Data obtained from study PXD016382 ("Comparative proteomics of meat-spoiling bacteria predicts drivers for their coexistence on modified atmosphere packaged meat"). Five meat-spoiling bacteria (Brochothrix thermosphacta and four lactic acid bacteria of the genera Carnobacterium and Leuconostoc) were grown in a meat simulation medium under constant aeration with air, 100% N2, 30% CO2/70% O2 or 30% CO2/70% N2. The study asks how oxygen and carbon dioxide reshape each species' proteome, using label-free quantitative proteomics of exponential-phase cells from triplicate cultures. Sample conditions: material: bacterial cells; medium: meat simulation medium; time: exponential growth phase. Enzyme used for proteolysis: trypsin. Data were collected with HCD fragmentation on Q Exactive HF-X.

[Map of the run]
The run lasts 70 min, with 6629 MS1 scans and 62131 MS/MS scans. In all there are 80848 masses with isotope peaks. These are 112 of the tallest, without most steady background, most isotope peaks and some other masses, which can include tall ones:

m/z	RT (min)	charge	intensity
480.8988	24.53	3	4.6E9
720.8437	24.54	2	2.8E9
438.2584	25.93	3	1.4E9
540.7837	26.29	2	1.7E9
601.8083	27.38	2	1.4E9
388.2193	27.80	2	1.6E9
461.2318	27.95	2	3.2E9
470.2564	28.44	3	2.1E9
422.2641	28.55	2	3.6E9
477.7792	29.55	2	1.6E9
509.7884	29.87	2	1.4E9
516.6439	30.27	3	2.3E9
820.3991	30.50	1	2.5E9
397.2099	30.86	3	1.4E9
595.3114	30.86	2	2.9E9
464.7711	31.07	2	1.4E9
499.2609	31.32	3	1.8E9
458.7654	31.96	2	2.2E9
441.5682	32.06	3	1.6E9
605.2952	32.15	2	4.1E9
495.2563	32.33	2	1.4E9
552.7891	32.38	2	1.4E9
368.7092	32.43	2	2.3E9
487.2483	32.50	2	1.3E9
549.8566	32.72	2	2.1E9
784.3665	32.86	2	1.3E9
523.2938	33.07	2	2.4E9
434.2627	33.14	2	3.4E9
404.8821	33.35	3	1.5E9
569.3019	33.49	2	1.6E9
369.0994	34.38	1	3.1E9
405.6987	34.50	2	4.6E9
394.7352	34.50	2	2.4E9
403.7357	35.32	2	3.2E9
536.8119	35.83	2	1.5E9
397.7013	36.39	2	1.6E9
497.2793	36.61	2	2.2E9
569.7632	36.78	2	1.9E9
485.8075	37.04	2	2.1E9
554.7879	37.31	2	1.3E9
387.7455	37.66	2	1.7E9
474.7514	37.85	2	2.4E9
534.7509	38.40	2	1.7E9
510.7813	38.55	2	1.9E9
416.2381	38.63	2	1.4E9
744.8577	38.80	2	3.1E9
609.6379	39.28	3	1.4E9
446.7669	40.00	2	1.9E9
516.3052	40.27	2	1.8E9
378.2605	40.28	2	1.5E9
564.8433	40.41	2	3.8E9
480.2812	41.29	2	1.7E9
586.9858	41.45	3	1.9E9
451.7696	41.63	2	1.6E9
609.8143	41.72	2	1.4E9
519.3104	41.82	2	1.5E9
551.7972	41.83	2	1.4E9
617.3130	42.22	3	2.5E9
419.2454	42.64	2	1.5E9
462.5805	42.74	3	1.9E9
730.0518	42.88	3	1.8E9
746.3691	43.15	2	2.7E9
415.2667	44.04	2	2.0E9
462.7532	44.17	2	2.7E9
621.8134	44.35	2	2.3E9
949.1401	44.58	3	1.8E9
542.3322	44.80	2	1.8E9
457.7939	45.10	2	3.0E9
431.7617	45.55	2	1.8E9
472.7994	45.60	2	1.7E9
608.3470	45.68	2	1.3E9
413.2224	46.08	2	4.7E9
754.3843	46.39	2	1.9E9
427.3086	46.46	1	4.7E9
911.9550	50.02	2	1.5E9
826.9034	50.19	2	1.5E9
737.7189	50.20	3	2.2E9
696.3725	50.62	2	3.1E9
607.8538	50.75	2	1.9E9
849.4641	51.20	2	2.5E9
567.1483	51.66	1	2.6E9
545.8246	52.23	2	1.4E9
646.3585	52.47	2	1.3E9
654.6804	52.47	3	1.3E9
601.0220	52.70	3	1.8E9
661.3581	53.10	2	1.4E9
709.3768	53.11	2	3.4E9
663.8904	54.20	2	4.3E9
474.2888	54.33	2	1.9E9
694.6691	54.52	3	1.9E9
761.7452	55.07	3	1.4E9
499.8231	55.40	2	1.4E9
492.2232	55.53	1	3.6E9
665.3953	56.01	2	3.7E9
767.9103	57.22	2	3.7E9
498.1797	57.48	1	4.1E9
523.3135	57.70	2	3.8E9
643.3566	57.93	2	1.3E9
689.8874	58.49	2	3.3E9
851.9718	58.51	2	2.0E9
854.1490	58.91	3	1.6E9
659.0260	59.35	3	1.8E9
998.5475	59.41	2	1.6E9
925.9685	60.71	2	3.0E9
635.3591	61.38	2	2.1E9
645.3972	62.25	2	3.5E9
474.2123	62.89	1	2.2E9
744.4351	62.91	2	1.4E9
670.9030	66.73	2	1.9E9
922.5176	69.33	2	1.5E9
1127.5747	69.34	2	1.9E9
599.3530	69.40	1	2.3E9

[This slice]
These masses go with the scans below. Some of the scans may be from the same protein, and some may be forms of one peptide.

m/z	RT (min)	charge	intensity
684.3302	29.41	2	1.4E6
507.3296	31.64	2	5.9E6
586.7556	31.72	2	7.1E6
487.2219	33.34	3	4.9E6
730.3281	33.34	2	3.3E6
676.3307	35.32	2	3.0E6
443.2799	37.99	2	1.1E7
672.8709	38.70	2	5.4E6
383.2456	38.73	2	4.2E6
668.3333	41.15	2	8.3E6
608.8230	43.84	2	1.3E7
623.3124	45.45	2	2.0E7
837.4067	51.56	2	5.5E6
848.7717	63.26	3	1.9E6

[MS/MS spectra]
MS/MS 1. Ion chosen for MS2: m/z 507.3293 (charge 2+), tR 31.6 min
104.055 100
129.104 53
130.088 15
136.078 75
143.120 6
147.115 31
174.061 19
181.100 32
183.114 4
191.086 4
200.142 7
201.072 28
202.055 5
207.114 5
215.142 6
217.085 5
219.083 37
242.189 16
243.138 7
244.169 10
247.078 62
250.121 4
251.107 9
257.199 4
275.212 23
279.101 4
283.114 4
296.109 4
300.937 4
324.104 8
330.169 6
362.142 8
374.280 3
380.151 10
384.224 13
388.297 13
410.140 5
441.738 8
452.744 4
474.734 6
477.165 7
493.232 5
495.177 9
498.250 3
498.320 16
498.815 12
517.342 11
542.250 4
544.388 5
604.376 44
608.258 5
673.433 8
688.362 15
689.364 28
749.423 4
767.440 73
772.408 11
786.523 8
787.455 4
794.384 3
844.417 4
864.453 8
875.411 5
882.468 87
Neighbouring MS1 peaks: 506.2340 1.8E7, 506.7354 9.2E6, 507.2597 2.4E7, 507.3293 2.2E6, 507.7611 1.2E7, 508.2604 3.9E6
Sequence: QVIEAVVKK
How sure: 0.90
Alternatives: none
Source protein: LCP family protein (RAK27_08150, A0AAW9K4K3)
Identified fragments: 129.104: y1-H2O, 130.088: y1-NH3, 147.115: y1, 200.142: a2, 257.199: y2-H2O, 275.212: y2, 374.280: y3, 498.320: precursor-H2O++, 498.815: precursor-NH3++, 544.388: y5, 673.433: y6, 786.523: y7
Apparently also in the isolation window: MDYSELKK (2+), giving 247.078: b2, 388.297: y3, 410.140: b3, 517.342: y4, 604.376: y5, 767.440: y6, 882.468: y7

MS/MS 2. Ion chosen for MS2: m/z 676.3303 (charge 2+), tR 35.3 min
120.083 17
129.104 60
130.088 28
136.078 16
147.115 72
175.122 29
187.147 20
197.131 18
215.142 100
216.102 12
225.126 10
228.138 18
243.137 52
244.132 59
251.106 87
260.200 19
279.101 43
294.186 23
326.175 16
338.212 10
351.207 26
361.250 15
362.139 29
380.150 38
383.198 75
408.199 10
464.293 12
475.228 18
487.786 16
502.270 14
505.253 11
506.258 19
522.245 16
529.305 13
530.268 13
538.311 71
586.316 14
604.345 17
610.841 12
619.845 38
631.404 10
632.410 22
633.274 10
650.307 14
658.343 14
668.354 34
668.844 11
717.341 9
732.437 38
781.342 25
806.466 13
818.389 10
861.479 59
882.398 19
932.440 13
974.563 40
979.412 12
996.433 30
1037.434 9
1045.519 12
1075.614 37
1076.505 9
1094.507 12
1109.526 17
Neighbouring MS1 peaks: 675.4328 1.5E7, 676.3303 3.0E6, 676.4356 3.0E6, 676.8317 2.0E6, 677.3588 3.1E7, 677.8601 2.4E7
Sequence: EILNTMQNNM[+15.9949]K
How sure: 0.99
Alternatives: none
Source protein: LCP family protein (RAK27_08150, A0AAW9K4K3)
Identified fragments: 129.104: y1-H2O, 130.088: y1-NH3, 147.115: y1, 215.142: a2, 225.126: b2-H2O, 243.137: b2, 338.212: b3-H2O, 408.199: y3, 522.245: y4, 633.274: y5-NH3, 650.307: y5, 717.341: y6-CH4SO, 781.342: y6, 818.389: y7-CH4SO, 882.398: y7, 932.440: y8-CH4SO, 979.412: y8-NH3, 996.433: y8, 1045.519: y9-CH4SO, 1109.526: y9

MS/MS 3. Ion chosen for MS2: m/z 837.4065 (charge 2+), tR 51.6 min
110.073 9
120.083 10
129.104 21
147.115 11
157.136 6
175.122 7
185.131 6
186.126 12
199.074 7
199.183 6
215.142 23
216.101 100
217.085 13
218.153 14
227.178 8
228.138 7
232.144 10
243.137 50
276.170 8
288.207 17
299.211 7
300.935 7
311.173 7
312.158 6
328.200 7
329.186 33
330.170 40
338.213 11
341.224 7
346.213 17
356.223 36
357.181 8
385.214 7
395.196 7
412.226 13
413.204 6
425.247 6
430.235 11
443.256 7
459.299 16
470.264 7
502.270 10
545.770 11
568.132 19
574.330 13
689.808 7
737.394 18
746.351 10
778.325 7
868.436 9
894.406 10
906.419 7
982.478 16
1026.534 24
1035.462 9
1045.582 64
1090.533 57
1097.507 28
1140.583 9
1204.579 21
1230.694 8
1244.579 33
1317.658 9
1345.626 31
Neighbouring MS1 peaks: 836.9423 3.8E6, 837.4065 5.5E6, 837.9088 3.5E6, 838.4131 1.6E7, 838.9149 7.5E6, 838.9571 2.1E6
Sequence: TNLTFDNMYDIQAK
How sure: 0.99
Alternatives: none
Source protein: LCP family protein (RAK27_08150, A0AAW9K4K3)
Identified fragments: 120.083: imm F, 129.104: y1-H2O, 147.115: y1, 199.074: b2-NH3, 216.101: b2, 218.153: y2, 311.173: b3-H2O, 312.158: b3-NH3, 328.200: y3-H2O, 329.186: b3, 346.213: y3, 357.181: internal DIQ, 412.226: b4-H2O, 430.235: b4, 459.299: y4, 574.330: y5, 737.394: y6, 868.436: y7, 982.478: y8, 1097.507: y9, 1244.579: y10, 1345.626: y11

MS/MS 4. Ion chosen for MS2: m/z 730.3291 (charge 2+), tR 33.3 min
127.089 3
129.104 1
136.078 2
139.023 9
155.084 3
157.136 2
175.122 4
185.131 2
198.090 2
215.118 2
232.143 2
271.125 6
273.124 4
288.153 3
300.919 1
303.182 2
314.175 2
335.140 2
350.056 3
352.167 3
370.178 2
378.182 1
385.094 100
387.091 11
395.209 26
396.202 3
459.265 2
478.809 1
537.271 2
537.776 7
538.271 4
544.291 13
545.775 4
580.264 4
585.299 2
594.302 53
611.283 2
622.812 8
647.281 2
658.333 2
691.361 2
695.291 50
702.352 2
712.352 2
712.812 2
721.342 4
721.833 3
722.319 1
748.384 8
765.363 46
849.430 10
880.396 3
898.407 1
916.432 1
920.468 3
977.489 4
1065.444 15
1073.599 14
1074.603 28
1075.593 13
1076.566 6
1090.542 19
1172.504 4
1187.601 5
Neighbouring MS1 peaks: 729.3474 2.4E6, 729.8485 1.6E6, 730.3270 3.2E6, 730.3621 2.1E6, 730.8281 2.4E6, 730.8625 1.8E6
Sequence: MRYEDPTGDYGR
How sure: 0.99
Alternatives: none
Source protein: LCP family protein (RAK27_08150, A0AAW9K4K3)
Identified fragments: 136.078: imm Y, 175.122: y1, 215.118: y2-NH3, 232.143: y2, 271.125: b2-NH3, 288.153: b2, 378.182: y3-NH3, 395.209: y3, 580.264: b4, 695.291: b5, 765.363: y7, 880.396: y8, 1065.444: b9, 1172.504: y10

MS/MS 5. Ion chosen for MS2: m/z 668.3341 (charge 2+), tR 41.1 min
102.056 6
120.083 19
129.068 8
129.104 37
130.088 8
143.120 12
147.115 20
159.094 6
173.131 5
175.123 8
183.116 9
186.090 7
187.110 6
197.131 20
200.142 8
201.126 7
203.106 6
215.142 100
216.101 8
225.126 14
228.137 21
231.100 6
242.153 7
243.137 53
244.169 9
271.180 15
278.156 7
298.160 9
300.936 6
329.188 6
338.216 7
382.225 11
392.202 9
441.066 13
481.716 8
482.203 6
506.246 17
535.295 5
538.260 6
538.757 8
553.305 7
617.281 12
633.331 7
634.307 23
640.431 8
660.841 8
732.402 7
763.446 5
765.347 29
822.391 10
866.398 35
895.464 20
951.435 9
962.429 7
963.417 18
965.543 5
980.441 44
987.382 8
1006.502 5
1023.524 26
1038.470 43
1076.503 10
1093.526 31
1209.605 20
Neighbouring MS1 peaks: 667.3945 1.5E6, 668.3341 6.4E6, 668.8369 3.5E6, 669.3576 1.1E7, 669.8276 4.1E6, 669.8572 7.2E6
Compared with scan 2, the neutral mass is about 15.99 Da lighter. Shared peaks include that scan's b2 and y1. Moved by the same mass: scan 2's y3 to 392.202, y4 to 506.246, y5 to 634.307, y6 to 765.347, y7 to 866.398.
Sequence: EILNTMQNNMK
How sure: 0.99
Alternatives: none
Source protein: LCP family protein (RAK27_08150, A0AAW9K4K3)
Identified fragments: 102.056: a1, 129.104: y1-H2O, 130.088: y1-NH3, 147.115: y1, 200.142: internal LN-CO, 215.142: a2, 216.101: internal NT, 225.126: b2-H2O, 228.137: internal LN, 243.137: b2, 278.156: y2, 329.188: internal LNT, 392.202: y3, 481.716: y8-H2O++, 506.246: y4, 538.260: y9-H2O++, 538.757: y9-NH3++, 553.305: b5-H2O, 617.281: y5-NH3, 634.307: y5, 765.347: y6, 866.398: y7, 962.429: y8-H2O, 963.417: y8-NH3, 980.441: y8, 1076.503: y9-NH3, 1093.526: y9

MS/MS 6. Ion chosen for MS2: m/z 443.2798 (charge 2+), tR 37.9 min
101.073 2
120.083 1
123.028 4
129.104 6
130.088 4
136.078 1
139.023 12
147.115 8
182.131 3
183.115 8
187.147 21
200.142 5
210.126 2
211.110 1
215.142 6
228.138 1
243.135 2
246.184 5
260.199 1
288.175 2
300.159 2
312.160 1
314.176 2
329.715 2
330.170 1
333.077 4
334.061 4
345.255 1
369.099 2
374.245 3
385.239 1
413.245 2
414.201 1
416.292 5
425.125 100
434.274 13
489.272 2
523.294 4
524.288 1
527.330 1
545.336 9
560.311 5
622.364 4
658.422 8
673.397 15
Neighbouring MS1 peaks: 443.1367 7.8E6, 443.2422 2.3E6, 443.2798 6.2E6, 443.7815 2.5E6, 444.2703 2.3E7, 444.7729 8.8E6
Relative to scan 1, the neutral mass is about 128.10 Da lighter. Recurring here: that scan's y1. Shifted by that mass: that scan's y3 to 246.184 (y2 here), y5 to 416.292 (y4 here), y6 to 545.336 (y5 here), y7 to 658.422 (y6 here).
Sequence: QVIEAVVK
How sure: 0.99
Alternatives: none
Source protein: LCP family protein (RAK27_08150, A0AAW9K4K3)
Identified fragments: 101.073: a1, 129.104: y1-H2O, 130.088: y1-NH3, 147.115: y1, 200.142: a2, 210.126: b2-H2O, 211.110: b2-NH3, 228.138: b2, 246.184: y2, 300.159: internal EAV, 314.176: internal IEA, 329.715: y6++, 345.255: y3, 413.245: internal VIEA, 416.292: y4, 434.274: precursor-H2O++, 523.294: b5-H2O, 527.330: y5-H2O, 545.336: y5, 622.364: b6-H2O, 658.422: y6
Apparently also in the isolation window: TIIADGGIK (2+), giving 215.142: b2, 260.199: y2, 374.245: y4, 489.272: y5, 560.311: y6, 673.397: y7

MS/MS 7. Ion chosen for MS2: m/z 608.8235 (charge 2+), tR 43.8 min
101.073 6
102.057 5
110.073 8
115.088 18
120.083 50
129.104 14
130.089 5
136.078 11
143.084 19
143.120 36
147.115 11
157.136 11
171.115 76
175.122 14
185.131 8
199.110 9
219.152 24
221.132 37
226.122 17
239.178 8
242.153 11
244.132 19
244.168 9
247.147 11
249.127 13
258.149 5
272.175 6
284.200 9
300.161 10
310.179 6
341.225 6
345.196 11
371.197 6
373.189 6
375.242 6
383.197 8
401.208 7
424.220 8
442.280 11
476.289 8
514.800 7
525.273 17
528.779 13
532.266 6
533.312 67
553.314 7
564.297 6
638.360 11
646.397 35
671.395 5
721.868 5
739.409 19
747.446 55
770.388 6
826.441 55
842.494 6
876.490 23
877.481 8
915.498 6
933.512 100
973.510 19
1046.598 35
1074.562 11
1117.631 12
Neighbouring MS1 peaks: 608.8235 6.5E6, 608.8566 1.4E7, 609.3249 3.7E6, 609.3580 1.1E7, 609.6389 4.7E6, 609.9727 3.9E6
Sequence: AATFSTLTNYK
How sure: 0.99
Alternatives: none
Source protein: LCP family protein (RAK27_08150, A0AAW9K4K3)
Identified fragments: 115.088: a2, 120.083: imm F, 129.104: y1-H2O, 130.089: y1-NH3, 136.078: imm Y, 143.084: b2, 147.115: y1, 226.122: b3-H2O, 244.132: b3, 310.179: y2, 373.189: b4-H2O, 424.220: y3, 525.273: y4, 528.779: y9-H2O++, 564.297: y10-H2O++, 638.360: y5, 739.409: y6, 826.441: y7, 973.510: y8, 1074.562: y9
Apparently also in the isolation window: VALGETIGTTVR (2+), giving 171.115: b2, 175.122: y1, 284.200: b3, 341.225: b4, 375.242: y3, 476.289: y4, 533.312: y5, 646.397: y6, 747.446: y7, 876.490: y8, 933.512: y9, 1046.598: y10, 1117.631: y11

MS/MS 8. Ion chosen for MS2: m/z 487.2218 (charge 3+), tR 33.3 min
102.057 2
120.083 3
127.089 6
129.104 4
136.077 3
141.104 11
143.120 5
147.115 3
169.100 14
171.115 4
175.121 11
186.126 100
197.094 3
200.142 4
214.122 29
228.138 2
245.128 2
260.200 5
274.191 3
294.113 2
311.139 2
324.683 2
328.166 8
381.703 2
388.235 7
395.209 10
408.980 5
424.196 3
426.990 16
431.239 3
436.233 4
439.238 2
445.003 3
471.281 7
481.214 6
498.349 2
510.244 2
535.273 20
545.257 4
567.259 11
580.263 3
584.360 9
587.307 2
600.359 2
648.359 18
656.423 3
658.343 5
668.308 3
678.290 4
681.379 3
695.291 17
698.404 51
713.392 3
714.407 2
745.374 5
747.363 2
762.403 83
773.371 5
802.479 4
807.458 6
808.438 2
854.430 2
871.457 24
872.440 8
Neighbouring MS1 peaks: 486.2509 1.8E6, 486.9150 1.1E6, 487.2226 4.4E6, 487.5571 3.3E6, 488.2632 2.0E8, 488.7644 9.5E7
The same neutral mass as scan 4, at another charge and at about the same time. The peaks in common include scan 4's b4, b5, y1 and y3.
Sequence: MRYEDPTGDYGR
How sure: 0.90
Alternatives: none
Source protein: LCP family protein (RAK27_08150, A0AAW9K4K3)
Identified fragments: 102.057: imm E, 136.077: imm Y, 175.121: y1, 395.209: y3, 481.214: precursor-H2O+++, 567.259: y5, 580.263: b4, 668.308: y6, 695.291: b5

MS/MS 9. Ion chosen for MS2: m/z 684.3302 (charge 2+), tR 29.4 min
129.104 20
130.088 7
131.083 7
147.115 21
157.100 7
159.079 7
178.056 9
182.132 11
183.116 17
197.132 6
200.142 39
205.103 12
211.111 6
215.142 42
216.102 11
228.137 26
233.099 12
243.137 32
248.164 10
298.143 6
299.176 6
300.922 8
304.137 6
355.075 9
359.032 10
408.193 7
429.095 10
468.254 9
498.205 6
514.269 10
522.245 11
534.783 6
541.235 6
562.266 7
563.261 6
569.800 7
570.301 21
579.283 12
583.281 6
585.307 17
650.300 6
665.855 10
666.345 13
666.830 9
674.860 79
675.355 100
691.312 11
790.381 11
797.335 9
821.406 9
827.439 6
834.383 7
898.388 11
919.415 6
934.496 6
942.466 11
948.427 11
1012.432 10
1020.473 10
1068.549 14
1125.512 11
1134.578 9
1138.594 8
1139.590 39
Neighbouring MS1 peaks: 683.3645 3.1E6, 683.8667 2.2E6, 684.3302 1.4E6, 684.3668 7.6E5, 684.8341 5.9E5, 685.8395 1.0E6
Against scan 2, this peptide measures about 16.00 Da heavier. Recurring here: that scan's b2, y1, y3, y4 and y5. Moved by the same mass: scan 2's y6 to 797.335, y7 to 898.388, y8 to 1012.432, y9 to 1125.512.
Sequence: EILNTM[+15.9949]QNNM[+15.9949]K
How sure: 0.99
Alternatives: none
Source protein: LCP family protein (RAK27_08150, A0AAW9K4K3)
Identified fragments: 129.104: y1-H2O, 130.088: y1-NH3, 147.115: y1, 215.142: a2, 243.137: b2, 408.193: y3, 498.205: y8-NH3++, 522.245: y4, 563.261: y9++, 650.300: y5, 797.335: y6, 834.383: y7-CH4SO, 898.388: y7, 948.427: y8-CH4SO, 1012.432: y8, 1125.512: y9
Apparently also in the isolation window: QVAGGELKDGTYK (2+), giving 228.137: b2, 299.176: b3, 468.254: y4, 583.281: y5, 1138.594: y11

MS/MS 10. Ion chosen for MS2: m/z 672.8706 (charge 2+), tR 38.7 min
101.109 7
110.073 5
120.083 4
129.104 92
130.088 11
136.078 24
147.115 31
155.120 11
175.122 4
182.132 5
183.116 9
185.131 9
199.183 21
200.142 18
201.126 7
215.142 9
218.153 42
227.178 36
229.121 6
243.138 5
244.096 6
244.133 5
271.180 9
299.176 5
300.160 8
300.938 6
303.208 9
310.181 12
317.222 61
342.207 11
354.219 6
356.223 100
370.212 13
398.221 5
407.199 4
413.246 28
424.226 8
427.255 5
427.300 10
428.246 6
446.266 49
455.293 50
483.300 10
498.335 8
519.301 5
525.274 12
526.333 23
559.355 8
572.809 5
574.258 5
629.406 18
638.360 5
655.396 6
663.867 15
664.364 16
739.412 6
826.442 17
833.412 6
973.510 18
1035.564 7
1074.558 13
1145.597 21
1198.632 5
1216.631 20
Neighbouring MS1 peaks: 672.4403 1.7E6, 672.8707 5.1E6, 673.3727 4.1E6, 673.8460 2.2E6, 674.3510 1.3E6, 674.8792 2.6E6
Against scan 7, the neutral mass is about 128.09 Da heavier. Shared peaks include that scan's y2, y3, y4, y5, y6, y7, y8 and y9. Shifted by that mass: that scan's b2 to 271.180 (b3 here).
Sequence: KAATFSTLTNYK
How sure: 0.99
Alternatives: none
Source protein: LCP family protein (RAK27_08150, A0AAW9K4K3)
Identified fragments: 101.109: a1, 120.083: imm F, 129.104: y1-H2O, 130.088: y1-NH3, 136.078: imm Y, 147.115: y1, 182.132: b2-H2O, 183.116: b2-NH3, 200.142: b2, 244.133: internal AAT, 271.180: b3, 310.181: y2, 354.219: b4-H2O, 370.212: y6++, 407.199: y3-NH3, 424.226: y3, 519.301: b5, 525.274: y4, 638.360: y5, 663.867: precursor-H2O++, 664.364: precursor-NH3++, 739.412: y6, 826.442: y7, 973.510: y8, 1035.564: b10, 1074.558: y9, 1145.597: y10, 1198.632: b11, 1216.631: y11

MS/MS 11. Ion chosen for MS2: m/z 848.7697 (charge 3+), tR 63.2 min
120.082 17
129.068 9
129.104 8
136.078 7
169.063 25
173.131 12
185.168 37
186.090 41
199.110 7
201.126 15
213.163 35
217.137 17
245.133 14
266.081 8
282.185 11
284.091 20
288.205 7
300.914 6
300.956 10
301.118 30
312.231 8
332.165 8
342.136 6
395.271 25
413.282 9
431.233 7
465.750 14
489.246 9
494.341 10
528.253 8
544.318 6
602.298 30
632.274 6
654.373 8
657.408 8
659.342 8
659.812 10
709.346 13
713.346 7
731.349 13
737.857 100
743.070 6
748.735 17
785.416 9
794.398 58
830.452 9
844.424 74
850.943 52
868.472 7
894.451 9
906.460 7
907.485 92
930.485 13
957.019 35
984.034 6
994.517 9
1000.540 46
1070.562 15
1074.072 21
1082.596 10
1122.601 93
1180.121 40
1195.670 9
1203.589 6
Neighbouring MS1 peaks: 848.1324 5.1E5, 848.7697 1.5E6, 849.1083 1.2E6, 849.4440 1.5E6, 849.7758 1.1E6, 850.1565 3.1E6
Sequence: GQDPFSVLLLGVDTGDLGRDEQGR
How sure: 0.99
Alternatives: none
Source protein: LCP family protein (RAK27_08150, A0AAW9K4K3)
Identified fragments: 120.082: imm F, 169.063: b2-NH3, 185.168: internal VL-CO, 186.090: b2, 213.163: internal VL, 217.137: internal PF-CO, 245.133: internal PF, 284.091: b3-NH3, 301.118: b3, 332.165: internal PFS, 413.282: internal SVLL, 431.233: internal PFSV, 465.750: y8++, 489.246: y4, 544.318: internal PFSVL, 602.298: y11++, 632.274: b6, 657.408: internal PFSVLL, 659.812: y12++, 709.346: y13++, 731.349: b7, 737.857: y14++, 748.735: y21+++, 794.398: y15++, 844.424: b8, 850.943: y16++, 907.485: y17++, 930.485: y8, 957.019: y18++, 1000.540: y19++, 1074.072: y20++, 1122.601: y21++, 1180.121: y22++, 1203.589: y11

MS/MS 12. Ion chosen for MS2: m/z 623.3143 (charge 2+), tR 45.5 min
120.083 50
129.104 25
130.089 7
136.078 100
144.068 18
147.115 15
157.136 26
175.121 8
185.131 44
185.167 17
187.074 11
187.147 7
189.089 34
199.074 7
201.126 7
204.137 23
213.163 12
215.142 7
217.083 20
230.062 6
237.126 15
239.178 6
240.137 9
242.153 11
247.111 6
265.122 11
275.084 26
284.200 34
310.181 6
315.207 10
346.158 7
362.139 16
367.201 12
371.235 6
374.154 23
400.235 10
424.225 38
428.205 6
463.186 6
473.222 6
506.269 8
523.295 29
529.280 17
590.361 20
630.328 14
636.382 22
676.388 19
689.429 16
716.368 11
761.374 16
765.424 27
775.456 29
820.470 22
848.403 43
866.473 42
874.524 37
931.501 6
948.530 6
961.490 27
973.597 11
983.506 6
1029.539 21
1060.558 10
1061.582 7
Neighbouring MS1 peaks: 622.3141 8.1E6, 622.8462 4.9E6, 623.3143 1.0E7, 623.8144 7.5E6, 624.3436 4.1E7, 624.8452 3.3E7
Sequence: DTYTEIVGYGK
How sure: 0.99
Alternatives: none
Source protein: LCP family protein (RAK27_08150, A0AAW9K4K3)
Identified fragments: 129.104: y1-H2O, 130.089: y1-NH3, 136.078: imm Y, 147.115: y1, 189.089: a2, 199.074: b2-H2O, 204.137: y2, 217.083: b2, 310.181: y6-NH3++, 362.139: b3-H2O, 367.201: y3, 424.225: y4, 463.186: b4-H2O, 506.269: y5-NH3, 523.295: y5, 636.382: y6, 765.424: y7, 866.473: y8, 1029.539: y9
Apparently also in the isolation window: AIVLSMTPQER (2+), giving 175.121: y1, 185.131: b2, 284.200: b3, 529.280: y4, 630.328: y5, 761.374: y6, 848.403: y7, 961.490: y8, 1060.558: y9

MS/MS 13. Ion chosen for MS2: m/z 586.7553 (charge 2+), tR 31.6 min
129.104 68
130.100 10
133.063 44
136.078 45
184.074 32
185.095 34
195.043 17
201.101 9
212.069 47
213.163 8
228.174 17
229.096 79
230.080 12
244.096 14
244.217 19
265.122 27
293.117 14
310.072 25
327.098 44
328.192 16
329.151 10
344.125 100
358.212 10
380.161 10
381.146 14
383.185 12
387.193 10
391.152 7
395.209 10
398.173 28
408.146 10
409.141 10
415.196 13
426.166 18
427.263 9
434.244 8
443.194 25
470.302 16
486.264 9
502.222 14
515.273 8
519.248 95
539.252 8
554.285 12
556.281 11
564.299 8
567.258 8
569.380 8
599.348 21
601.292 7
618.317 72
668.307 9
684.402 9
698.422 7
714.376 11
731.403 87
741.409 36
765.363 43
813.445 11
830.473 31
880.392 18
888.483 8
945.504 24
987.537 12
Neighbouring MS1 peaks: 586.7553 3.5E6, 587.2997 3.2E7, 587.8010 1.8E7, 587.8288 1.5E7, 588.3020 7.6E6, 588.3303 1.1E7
Compared with scan 8, this peptide measures about 287.15 Da lighter. The peaks in common include scan 8's y3, y5 and y6. Moved by the same mass: that scan's b4 to 293.117 (b2 here), b5 to 408.146 (b3 here).
Sequence: YEDPTGDYGR
How sure: 0.90
Alternatives: none
Source protein: LCP family protein (RAK27_08150, A0AAW9K4K3)
Identified fragments: 136.078: imm Y, 265.122: a2, 293.117: b2, 383.185: y7++, 395.209: y3, 408.146: b3, 567.258: y5, 668.307: y6, 765.363: y7, 880.392: y8
Apparently also in the isolation window: NNDVLVKEEN (2+), giving 133.063: y1, 229.096: b2, 344.125: b3, 391.152: y3, 443.194: b4, 519.248: y4, 556.281: b5, 618.317: y5, 731.403: y6, 830.473: y7, 945.504: y8

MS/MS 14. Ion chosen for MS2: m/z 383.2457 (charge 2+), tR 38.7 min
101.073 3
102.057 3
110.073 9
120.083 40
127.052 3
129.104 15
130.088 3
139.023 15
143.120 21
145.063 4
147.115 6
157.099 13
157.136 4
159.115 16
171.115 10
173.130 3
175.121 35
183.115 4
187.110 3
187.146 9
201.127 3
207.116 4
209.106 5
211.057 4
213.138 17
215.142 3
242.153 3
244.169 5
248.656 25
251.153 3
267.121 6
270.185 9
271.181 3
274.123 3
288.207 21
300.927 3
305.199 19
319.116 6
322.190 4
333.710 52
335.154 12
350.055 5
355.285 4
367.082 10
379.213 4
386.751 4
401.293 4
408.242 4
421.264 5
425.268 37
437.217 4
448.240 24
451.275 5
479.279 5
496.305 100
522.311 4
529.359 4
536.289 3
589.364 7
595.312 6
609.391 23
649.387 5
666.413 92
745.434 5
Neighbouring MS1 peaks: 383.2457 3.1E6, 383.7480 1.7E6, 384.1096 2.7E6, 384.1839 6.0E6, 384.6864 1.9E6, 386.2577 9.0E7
Sequence: GLVAHLR
How sure: 0.98
Alternatives: none
Source protein: Transcription antiterminator (RAK27_03210, A0AAW9JMM2)
Identified fragments: 110.073: imm H, 143.120: a2, 171.115: b2, 175.121: y1, 248.656: y4++, 270.185: b3, 271.181: y2-NH3, 288.207: y2, 322.190: internal AHL, 408.242: y3-NH3, 421.264: internal LVAH, 425.268: y3, 479.279: y4-NH3, 496.305: y4

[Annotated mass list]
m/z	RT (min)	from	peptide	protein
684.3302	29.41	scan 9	EILNTM[+15.9949]QNNM[+15.9949]K	LCP family protein (A0AAW9K4K3)
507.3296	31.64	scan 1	QVIEAVVKK	LCP family protein (A0AAW9K4K3)
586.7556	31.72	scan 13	YEDPTGDYGR	LCP family protein (A0AAW9K4K3)
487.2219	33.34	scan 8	MRYEDPTGDYGR	LCP family protein (A0AAW9K4K3)
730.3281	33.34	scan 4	MRYEDPTGDYGR	LCP family protein (A0AAW9K4K3)
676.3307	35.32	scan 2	EILNTMQNNM[+15.9949]K	LCP family protein (A0AAW9K4K3)
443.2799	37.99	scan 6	QVIEAVVK	LCP family protein (A0AAW9K4K3)
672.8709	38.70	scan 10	KAATFSTLTNYK	LCP family protein (A0AAW9K4K3)
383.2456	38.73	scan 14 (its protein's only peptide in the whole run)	GLVAHLR	Transcription antiterminator (A0AAW9JMM2) (rests on one peptide)
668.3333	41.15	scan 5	EILNTMQNNMK	LCP family protein (A0AAW9K4K3)
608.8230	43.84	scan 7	AATFSTLTNYK	LCP family protein (A0AAW9K4K3)
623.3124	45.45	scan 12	DTYTEIVGYGK	LCP family protein (A0AAW9K4K3)
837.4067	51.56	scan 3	TNLTFDNMYDIQAK	LCP family protein (A0AAW9K4K3)
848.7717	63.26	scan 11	GQDPFSVLLLGVDTGDLGRDEQGR	LCP family protein (A0AAW9K4K3)

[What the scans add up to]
- Scans 1, 2, 3, 4, 5, 6, 7, 8, 9, 10, 11, 12 and 13: 10 peptides of LCP family protein (RAK27_08150, A0AAW9K4K3). These scans cover residues 60-83, 107-117, 199-210 and 216-260 of its 307 residues.